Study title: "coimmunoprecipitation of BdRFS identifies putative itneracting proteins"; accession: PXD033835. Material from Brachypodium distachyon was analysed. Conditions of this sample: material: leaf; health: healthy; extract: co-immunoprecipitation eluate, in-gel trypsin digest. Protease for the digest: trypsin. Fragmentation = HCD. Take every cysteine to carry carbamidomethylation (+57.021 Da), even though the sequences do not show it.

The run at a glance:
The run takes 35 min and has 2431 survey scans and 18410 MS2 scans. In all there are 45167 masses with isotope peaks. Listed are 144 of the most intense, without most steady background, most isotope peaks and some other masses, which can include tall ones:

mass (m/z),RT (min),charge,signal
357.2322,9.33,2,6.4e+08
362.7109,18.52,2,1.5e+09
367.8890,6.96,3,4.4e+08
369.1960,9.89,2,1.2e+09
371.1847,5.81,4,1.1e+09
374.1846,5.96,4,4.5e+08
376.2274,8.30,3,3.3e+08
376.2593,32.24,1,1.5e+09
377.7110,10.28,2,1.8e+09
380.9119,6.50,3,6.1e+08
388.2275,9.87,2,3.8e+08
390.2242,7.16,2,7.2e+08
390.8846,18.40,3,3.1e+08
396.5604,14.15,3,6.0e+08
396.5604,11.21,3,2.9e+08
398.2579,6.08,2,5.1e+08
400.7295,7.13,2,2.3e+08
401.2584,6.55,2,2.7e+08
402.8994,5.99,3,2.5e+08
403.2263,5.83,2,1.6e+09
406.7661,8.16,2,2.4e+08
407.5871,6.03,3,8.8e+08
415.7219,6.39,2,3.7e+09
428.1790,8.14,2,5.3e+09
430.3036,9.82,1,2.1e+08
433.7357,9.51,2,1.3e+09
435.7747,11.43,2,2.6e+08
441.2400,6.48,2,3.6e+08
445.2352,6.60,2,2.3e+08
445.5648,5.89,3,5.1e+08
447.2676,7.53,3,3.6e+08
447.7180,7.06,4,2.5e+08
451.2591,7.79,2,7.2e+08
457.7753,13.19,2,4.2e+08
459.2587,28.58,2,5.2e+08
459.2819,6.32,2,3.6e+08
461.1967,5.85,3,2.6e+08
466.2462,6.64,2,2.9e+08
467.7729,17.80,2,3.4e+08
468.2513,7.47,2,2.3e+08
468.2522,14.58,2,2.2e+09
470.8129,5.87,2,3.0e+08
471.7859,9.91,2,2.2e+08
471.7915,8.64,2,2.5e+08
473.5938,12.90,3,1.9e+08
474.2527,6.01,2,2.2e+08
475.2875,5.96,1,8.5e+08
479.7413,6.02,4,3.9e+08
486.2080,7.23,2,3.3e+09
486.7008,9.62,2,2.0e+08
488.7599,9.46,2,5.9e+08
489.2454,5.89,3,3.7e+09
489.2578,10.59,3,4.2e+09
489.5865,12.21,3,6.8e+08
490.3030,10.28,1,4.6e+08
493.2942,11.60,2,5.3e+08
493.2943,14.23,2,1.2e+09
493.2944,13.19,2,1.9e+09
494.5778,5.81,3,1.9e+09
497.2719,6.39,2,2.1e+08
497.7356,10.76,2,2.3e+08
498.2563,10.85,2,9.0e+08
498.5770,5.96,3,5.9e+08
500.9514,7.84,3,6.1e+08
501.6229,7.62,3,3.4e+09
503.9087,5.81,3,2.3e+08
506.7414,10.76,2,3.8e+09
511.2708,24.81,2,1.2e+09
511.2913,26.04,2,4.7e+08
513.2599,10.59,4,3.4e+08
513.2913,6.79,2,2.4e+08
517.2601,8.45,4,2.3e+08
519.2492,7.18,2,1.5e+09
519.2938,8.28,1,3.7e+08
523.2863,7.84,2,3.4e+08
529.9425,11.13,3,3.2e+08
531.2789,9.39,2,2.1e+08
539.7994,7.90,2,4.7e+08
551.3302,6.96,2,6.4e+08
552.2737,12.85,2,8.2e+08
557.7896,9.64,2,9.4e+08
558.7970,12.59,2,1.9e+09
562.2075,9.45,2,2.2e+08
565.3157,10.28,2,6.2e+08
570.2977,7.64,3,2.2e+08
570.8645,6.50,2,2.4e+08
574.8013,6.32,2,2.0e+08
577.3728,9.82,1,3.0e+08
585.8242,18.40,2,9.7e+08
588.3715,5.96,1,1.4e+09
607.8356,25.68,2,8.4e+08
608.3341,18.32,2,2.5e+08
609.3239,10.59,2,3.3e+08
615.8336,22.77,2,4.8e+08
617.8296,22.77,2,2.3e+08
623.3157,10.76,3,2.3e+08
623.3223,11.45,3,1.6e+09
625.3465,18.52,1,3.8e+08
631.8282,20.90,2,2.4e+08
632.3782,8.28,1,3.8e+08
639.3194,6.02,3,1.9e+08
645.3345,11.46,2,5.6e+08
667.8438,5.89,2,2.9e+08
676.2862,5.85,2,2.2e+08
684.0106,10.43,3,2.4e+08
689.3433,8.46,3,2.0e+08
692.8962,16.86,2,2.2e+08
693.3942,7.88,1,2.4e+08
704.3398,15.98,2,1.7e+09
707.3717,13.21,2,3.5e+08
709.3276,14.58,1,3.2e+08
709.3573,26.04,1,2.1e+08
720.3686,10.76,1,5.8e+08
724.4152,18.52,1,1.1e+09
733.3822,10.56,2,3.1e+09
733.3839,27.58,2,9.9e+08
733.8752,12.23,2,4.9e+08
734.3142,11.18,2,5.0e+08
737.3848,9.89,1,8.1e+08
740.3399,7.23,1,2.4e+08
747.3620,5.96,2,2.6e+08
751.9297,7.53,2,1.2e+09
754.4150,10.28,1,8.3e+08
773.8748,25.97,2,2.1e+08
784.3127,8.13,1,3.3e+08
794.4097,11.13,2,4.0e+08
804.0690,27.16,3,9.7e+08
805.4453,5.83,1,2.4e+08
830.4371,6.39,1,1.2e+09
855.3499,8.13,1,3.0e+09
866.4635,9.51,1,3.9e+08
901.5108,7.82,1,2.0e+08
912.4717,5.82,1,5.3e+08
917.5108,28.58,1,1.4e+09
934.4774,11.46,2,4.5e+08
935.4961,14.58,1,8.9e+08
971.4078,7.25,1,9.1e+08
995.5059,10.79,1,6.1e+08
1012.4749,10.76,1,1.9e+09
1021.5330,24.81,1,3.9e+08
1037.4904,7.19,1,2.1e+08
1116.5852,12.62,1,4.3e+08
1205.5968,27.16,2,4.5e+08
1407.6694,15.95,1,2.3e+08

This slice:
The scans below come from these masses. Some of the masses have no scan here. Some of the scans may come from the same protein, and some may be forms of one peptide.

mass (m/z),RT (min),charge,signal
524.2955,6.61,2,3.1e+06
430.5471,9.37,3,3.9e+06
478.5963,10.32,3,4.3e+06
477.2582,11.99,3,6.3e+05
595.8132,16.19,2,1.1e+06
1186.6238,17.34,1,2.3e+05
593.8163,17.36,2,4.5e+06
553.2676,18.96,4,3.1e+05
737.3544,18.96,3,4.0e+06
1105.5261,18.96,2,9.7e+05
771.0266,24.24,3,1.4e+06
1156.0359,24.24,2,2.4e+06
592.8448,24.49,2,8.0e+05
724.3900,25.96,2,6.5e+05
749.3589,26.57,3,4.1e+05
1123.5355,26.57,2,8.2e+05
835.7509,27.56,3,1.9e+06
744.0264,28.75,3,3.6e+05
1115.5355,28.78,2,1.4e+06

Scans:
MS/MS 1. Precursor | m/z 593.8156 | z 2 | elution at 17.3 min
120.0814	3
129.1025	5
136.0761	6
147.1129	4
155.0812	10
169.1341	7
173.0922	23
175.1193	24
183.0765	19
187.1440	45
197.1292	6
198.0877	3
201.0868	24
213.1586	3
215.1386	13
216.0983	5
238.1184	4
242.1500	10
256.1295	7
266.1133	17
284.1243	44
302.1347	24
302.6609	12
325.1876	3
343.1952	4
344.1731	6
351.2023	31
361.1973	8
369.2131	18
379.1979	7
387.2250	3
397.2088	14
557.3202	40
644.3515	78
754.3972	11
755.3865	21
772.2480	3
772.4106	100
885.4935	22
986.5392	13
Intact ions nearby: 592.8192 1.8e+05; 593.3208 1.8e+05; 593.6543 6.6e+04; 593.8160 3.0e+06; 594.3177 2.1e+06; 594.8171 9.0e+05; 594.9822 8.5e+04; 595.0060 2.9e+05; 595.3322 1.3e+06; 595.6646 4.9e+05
Peak labels: PV-CO internal = 169.1341, a_2 = 173.0922, y_1 = 175.1193, b_2-H2O = 183.0765, TI-CO internal = 187.1440, PV internal = 197.1292, QS-H2O internal = 198.0877, b_2 = 201.0868, TI internal = 215.1386, QS internal = 216.0983, IQ internal = 242.1500, b_3-H2O = 284.1243, b_3 = 302.1347, TIQ-H2O internal = 325.1876, TIQ internal = 343.1952, y_2-NH3 = 344.1731, y_2 = 361.1973, b_4-H2O = 397.2088, y_4 = 557.3202, y_5 = 644.3515, y_6-H2O = 754.3972, y_6-NH3 = 755.3865, y_6 = 772.4106, y_7 = 885.4935, y_8 = 986.5392
Assignment: EATIQSPVWR
Assignment confidence: 99%
Alternative assignments: none

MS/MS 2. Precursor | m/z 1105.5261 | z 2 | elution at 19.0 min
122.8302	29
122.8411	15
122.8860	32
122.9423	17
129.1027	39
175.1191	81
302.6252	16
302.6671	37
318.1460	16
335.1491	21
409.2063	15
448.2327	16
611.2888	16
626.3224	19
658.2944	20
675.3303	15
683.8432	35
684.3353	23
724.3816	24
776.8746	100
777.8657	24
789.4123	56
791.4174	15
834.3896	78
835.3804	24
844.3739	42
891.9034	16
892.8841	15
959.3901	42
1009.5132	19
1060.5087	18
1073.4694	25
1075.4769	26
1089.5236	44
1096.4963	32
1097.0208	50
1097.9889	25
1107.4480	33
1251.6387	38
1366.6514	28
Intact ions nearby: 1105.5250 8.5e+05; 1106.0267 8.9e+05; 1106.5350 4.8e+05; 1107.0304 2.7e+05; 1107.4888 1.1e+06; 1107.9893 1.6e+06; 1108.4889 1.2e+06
Peak labels: y_1 = 175.1191, y_2 = 335.1491, y_3 = 448.2327, y_4 = 611.2888, y_9(2+) = 626.3224, b_6 = 658.2944, y_10-NH3(2+) = 675.3303, y_10(2+) = 683.8432, y_5 = 724.3816, y_12(2+) = 776.8746, y_13(2+) = 834.3896, b_8 = 844.3739, y_14(2+) = 891.9034, b_9 = 959.3901, y_7 = 1009.5132, p-H2O(2+) = 1096.4963, p-NH3(2+) = 1097.0208, y_9 = 1251.6387, y_10 = 1366.6514
Assignment: VAKEDDADDIERELYICR
Assignment confidence: 99%
Alternative assignments: none

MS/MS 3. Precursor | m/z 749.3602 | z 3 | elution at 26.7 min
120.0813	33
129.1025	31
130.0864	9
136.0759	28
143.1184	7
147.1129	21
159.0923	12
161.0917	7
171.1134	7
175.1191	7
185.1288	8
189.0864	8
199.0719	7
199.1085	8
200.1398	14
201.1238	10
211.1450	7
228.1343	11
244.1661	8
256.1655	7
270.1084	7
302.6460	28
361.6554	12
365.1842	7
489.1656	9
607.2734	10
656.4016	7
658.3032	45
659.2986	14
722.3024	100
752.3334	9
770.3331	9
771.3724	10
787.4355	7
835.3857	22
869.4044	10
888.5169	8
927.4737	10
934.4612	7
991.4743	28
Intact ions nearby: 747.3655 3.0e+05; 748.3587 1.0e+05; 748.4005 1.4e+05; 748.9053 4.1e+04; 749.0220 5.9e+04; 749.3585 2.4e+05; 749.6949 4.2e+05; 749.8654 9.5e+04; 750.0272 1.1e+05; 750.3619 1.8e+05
Peak labels: Imm-F = 120.0813, y_1-H2O = 129.1025, y_1-NH3 = 130.0864, Imm-Y = 136.0759, VA-CO internal = 143.1184, y_1 = 147.1129, a_2 = 161.0917, VA internal = 171.1134, b_2 = 189.0864, IP internal = 211.1450, VGV internal = 256.1655, y_6(2+) = 361.6554, PM(+15.99)DE internal = 489.1656, b_6 = 607.2734, y_6-CH4SO = 658.3032, y_6 = 722.3024, b_7-H2O = 752.3334, b_7 = 770.3331, y_7 = 835.3857, b_8 = 869.4044, y_9-CH4SO = 927.4737, y_8 = 934.4612, y_9 = 991.4743
Assignment: TSDGFVYVASEVGVIPM(+15.99)DESK
Assignment confidence: 90%
Alternative assignments: none

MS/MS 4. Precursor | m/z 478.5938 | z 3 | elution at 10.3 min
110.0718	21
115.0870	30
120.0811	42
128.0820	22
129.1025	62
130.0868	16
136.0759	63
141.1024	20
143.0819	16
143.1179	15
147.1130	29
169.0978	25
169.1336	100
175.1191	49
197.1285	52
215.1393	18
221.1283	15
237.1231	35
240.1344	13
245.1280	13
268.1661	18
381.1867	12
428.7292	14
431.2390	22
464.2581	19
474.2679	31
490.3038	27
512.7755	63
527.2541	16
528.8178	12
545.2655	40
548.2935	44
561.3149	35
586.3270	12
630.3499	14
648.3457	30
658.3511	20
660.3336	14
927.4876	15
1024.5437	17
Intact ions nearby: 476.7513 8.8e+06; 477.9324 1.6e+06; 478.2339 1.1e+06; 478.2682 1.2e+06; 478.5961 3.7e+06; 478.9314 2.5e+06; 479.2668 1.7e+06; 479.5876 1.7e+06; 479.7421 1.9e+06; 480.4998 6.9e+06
Peak labels: y_1 = 175.1191, y_3 = 464.2581, b_5-H2O = 527.2541, b_5 = 545.2655, y_4 = 561.3149, y_5 = 648.3457, b_6 = 658.3511
Assignment: SREATIQSPVW(+3.99)R
Assignment confidence: 85%
Alternative assignments: none

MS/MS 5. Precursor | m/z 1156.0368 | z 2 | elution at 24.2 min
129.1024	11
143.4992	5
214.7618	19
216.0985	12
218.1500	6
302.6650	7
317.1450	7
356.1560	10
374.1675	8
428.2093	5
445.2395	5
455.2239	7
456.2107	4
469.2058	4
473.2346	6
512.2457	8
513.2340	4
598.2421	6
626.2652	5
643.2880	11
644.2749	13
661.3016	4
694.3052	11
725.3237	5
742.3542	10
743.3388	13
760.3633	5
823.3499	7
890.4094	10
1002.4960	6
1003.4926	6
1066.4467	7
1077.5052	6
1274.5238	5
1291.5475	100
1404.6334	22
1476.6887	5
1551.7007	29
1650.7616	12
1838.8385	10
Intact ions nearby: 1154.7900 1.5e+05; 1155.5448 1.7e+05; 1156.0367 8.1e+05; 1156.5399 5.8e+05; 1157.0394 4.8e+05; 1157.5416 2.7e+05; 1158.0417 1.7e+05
Peak labels: y_1-H2O = 129.1024, b_2 = 216.0985, y_2 = 218.1500, b_3 = 317.1450, b_4-H2O = 356.1560, b_4 = 374.1675, a_5 = 445.2395, b_5-H2O = 455.2239, b_5-NH3 = 456.2107, PQNE internal = 469.2058, b_5 = 473.2346, b_6-H2O = 512.2457, b_6-NH3 = 513.2340, b_7-H2O = 643.2880, b_7-NH3 = 644.2749, b_7 = 661.3016, y_6 = 694.3052, b_8-H2O = 742.3542, b_8-NH3 = 743.3388, b_8 = 760.3633, y_7 = 823.3499, b_9-NH3 = 890.4094, b_10-H2O = 1002.4960, b_10-NH3 = 1003.4926, y_9 = 1066.4467, y_11-NH3 = 1274.5238, y_11 = 1291.5475, y_12 = 1404.6334, y_13 = 1551.7007, y_14 = 1650.7616, y_16 = 1838.8385
Assignment: TNTGVGMVFLPQNEESMEEAK
Assignment confidence: 98%
Alternative assignments: none

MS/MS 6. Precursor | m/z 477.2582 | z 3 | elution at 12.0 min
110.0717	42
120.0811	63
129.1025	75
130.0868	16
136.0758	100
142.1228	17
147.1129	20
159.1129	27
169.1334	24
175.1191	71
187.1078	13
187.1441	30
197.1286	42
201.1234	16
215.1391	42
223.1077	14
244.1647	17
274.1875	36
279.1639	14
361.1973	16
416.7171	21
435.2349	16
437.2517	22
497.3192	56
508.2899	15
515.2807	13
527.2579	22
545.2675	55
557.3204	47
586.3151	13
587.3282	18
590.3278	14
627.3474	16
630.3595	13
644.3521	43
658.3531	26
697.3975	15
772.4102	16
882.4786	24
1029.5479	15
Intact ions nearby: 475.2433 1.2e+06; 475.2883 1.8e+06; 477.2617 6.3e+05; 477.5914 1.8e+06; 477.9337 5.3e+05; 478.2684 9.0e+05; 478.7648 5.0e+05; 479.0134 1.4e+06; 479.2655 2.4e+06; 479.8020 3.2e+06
Relative to scan 4, the neutral mass is about 4.01 Da lighter. Recurring here: scan 4's b_5, b_6 and y_1. Shifted by that mass: scan 4's y_4 to 557.3204, y_5 to 644.3521.
Peak labels: y_1 = 175.1191, y_4(2+) = 279.1639, y_2 = 361.1973, b_5-H2O = 527.2579, b_5 = 545.2675, y_4 = 557.3204, a_6 = 630.3595, y_5 = 644.3521, b_6 = 658.3531, y_6 = 772.4102
Assignment: SREATIQSPVWR
Assignment confidence: 99%
Alternative assignments: none

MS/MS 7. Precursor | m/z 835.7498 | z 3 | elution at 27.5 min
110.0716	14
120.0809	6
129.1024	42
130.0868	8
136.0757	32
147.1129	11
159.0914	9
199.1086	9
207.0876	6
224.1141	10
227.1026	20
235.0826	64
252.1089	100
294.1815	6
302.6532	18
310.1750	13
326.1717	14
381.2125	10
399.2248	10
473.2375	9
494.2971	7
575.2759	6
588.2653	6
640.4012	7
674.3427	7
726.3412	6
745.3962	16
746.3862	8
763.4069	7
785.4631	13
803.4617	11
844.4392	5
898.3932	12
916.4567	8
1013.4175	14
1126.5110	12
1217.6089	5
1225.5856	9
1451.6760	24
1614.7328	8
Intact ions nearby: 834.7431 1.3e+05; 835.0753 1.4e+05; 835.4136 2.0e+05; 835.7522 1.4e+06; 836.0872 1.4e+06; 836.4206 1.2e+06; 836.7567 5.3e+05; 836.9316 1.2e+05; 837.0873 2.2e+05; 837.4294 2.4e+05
Peak labels: Imm-H = 110.0716, Imm-F = 120.0809, y_1-H2O = 129.1024, y_1-NH3 = 130.0868, Imm-Y = 136.0757, y_1 = 147.1129, PT internal = 199.1086, a_2 = 224.1141, PE internal = 227.1026, b_2-NH3 = 235.0826, b_2 = 252.1089, y_2 = 310.1750, PEV internal = 326.1717, PTLS internal = 399.2248, y_3 = 473.2375, y_4 = 588.2653, PTLSIK internal = 640.4012, y_11(2+) = 726.3412, b_7-H2O = 745.3962, b_7-NH3 = 746.3862, b_7 = 763.4069, y_6 = 898.3932, y_7 = 1013.4175, y_8 = 1126.5110, y_9 = 1225.5856, y_11 = 1451.6760, y_12 = 1614.7328
Assignment: NHPTLSIKYPEVIDFYDYYK
Assignment confidence: 99%
Alternative assignments: none

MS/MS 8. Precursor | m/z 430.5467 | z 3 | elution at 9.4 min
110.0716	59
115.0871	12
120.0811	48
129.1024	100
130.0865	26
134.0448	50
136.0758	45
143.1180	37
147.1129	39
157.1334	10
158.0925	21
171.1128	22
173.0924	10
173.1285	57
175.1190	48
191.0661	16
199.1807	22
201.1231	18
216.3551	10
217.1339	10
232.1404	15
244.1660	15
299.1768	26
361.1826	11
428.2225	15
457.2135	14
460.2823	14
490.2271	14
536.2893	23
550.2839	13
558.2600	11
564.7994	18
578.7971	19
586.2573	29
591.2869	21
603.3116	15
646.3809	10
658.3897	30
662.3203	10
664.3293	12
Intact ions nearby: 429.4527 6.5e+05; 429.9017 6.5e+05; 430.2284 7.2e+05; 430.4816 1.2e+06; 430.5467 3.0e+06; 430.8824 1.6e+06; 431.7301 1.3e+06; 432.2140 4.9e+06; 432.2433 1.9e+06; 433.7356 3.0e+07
Peak labels: Imm-F = 120.0811, y_1 = 134.0448, y_2 = 191.0661, b_7(2+) = 428.2225, b_4 = 457.2135, b_9(2+) = 550.2839, a_5 = 558.2600, b_10(2+) = 578.7971, b_5 = 586.2573, y_5 = 591.2869
Assignment: GRENEIRPFGD
Assignment confidence: 99%
Alternative assignments: none

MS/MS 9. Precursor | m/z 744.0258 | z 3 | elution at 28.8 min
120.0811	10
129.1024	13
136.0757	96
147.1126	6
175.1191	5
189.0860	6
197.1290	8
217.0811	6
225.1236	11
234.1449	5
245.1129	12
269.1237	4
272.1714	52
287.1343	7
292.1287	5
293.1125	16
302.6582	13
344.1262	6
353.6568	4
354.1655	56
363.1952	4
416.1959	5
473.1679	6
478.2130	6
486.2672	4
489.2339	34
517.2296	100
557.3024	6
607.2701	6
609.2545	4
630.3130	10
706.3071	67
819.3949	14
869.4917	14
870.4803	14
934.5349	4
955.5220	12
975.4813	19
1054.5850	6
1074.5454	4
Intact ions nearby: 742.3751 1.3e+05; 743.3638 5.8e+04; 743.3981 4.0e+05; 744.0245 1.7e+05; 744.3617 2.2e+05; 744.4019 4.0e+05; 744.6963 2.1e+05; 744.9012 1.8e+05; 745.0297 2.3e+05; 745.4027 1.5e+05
Relative to scan 3, the neutral mass is about 16.00 Da lighter. Shared peaks include that scan's b_2, b_6 and y_1. Moved by the same mass, divided by the ion's charge: scan 3's y_6 to 706.3071, y_6(2+) to 353.6568, y_7 to 819.3949, y_9 to 975.4813.
Peak labels: Imm-F = 120.0811, y_1-H2O = 129.1024, Imm-Y = 136.0757, y_1 = 147.1126, b_2 = 189.0860, y_2 = 234.1449, PMD internal = 344.1262, y_6(2+) = 353.6568, PMDE internal = 473.1679, y_4 = 478.2130, b_6 = 607.2701, y_5 = 609.2545, y_6 = 706.3071, y_7 = 819.3949, y_9 = 975.4813, y_10 = 1074.5454
Assignment: TSDGFVYVASEVGVIPMDESK
Assignment confidence: 99%
Alternative assignments: none

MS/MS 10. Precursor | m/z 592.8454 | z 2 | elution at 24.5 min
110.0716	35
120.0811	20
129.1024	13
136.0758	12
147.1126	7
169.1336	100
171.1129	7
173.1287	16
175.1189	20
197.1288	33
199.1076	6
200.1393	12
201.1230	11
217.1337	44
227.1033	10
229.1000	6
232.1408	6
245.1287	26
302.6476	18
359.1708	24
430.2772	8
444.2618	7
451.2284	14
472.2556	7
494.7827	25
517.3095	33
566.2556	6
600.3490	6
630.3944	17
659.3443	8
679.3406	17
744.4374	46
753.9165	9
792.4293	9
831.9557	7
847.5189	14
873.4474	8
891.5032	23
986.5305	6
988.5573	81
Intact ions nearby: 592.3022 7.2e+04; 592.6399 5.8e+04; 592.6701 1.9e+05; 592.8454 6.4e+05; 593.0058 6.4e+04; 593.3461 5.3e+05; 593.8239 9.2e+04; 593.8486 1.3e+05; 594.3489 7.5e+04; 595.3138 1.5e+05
Peak labels: Imm-F = 120.0811, a_2 = 169.1336, LS-CO internal = 173.1287, y_1 = 175.1189, b_2 = 197.1288, LS internal = 201.1230, PF-CO internal = 217.1337, y_2 = 232.1408, PF internal = 245.1287, PFN internal = 359.1708, y_4 = 430.2772, PFNL internal = 472.2556, y_9(2+) = 494.7827, y_5 = 517.3095, y_6 = 630.3944, y_7 = 744.4374, y_8 = 891.5032, y_9 = 988.5573
Assignment: PVPFNLSVVGR
Assignment confidence: 99%
Alternative assignments: none

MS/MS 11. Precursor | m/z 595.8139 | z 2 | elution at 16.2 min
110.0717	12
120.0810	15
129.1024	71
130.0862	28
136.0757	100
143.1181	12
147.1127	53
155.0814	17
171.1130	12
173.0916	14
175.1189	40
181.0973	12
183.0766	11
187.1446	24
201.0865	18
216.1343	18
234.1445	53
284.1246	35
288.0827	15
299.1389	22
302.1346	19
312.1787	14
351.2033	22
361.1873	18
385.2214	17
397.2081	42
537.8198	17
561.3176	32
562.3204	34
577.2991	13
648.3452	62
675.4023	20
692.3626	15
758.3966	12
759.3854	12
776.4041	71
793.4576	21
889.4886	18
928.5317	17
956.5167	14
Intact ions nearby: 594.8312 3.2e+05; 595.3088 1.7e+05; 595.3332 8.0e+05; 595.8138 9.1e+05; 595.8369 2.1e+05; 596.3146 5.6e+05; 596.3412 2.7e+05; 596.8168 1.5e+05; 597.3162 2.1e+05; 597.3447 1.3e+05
Relative to scan 1, the neutral mass is about 4.00 Da heavier. Recurring here: that scan's b_2, b_3 and y_1. Shifted by that mass: scan 1's y_4 to 561.3176, y_5 to 648.3452, y_6 to 776.4041, y_7 to 889.4886.
Peak labels: a_2 = 173.0916, y_1 = 175.1189, b_2-H2O = 183.0766, b_2 = 201.0865, b_3-H2O = 284.1246, b_3 = 302.1346, b_4-H2O = 397.2081, y_4 = 561.3176, y_5 = 648.3452, y_6-H2O = 758.3966, y_6-NH3 = 759.3854, y_6 = 776.4041, y_7 = 889.4886
Assignment: EATIQSPVW(+3.99)R
Assignment confidence: 85%
Alternative assignments: none

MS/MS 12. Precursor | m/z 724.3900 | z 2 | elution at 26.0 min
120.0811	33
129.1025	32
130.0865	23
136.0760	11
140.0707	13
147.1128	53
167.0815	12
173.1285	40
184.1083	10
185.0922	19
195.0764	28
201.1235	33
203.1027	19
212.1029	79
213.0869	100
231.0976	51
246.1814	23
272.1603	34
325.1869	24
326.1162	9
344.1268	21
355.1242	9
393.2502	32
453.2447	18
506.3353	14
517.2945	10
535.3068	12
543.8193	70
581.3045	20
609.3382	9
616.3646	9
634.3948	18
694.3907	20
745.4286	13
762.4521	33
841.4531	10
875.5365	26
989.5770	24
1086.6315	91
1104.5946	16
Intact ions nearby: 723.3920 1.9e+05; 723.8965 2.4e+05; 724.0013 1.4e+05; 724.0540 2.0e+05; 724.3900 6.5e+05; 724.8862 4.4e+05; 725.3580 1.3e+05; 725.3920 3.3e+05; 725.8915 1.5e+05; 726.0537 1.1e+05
Peak labels: Imm-F = 120.0811, y_1-H2O = 129.1025, y_1-NH3 = 130.0865, y_1 = 147.1128, PN-CO internal = 184.1083, a_2 = 203.1027, PN internal = 212.1029, b_2-H2O = 213.0869, b_2 = 231.0976, y_2 = 246.1814, PNI internal = 325.1869, b_3-H2O = 344.1268, y_3 = 393.2502, PNIQ internal = 453.2447, y_4 = 506.3353, y_9-NH3(2+) = 535.3068, y_9(2+) = 543.8193, PNIQQ internal = 581.3045, y_10(2+) = 609.3382, y_5 = 634.3948, PNIQQI internal = 694.3907, y_6-NH3 = 745.4286, y_6 = 762.4521, y_7 = 875.5365, y_8 = 989.5770, y_9 = 1086.6315
Assignment: ETMPNIQQIFVK
Assignment confidence: 99%
Alternative assignments: none

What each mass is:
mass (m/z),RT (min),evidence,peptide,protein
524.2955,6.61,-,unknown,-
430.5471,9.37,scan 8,GRENEIRPFGD,glutamate synthase (ferredoxin) (I1GRK9)
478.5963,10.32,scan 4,SREATIQSPVW(+3.99)R,glutamate synthase (ferredoxin) (I1GRK9)
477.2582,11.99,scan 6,SREATIQSPVWR,glutamate synthase (ferredoxin) (I1GRK9)
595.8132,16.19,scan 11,EATIQSPVW(+3.99)R,glutamate synthase (ferredoxin) (I1GRK9)
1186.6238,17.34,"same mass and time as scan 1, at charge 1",EATIQSPVWR,glutamate synthase (ferredoxin) (I1GRK9)
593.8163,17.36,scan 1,EATIQSPVWR,glutamate synthase (ferredoxin) (I1GRK9)
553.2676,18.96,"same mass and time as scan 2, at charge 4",VAKEDDADDIERELYICR,glutamate synthase (ferredoxin) (I1GRK9)
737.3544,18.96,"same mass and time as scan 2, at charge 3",VAKEDDADDIERELYICR,glutamate synthase (ferredoxin) (I1GRK9)
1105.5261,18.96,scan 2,VAKEDDADDIERELYICR,glutamate synthase (ferredoxin) (I1GRK9)
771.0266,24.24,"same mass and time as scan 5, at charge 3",TNTGVGMVFLPQNEESMEEAK,glutamate synthase (ferredoxin) (I1GRK9)
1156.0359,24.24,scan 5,TNTGVGMVFLPQNEESMEEAK,glutamate synthase (ferredoxin) (I1GRK9)
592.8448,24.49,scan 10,PVPFNLSVVGR,glutamate synthase (ferredoxin) (I1GRK9)
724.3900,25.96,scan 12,ETMPNIQQIFVK,glutamate synthase (ferredoxin) (I1GRK9)
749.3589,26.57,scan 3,TSDGFVYVASEVGVIPM(+15.99)DESK,glutamate synthase (ferredoxin) (I1GRK9)
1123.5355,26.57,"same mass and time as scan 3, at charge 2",TSDGFVYVASEVGVIPM(+15.99)DESK,glutamate synthase (ferredoxin) (I1GRK9)
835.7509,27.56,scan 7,NHPTLSIKYPEVIDFYDYYK,glutamate synthase (ferredoxin) (I1GRK9)
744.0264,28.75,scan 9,TSDGFVYVASEVGVIPMDESK,glutamate synthase (ferredoxin) (I1GRK9)
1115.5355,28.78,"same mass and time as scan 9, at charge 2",TSDGFVYVASEVGVIPMDESK,glutamate synthase (ferredoxin) (I1GRK9)

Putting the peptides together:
- Scans 1, 2, 3, 4, 5, 6, 7, 8, 9, 10, 11 and 12: 9 peptides of glutamate synthase (ferredoxin) (LOC100827937, I1GRK9). These scans cover residues 159-179, 198-208, 212-241, 336-358, 395-414 and 451-471 of its 1608 residues.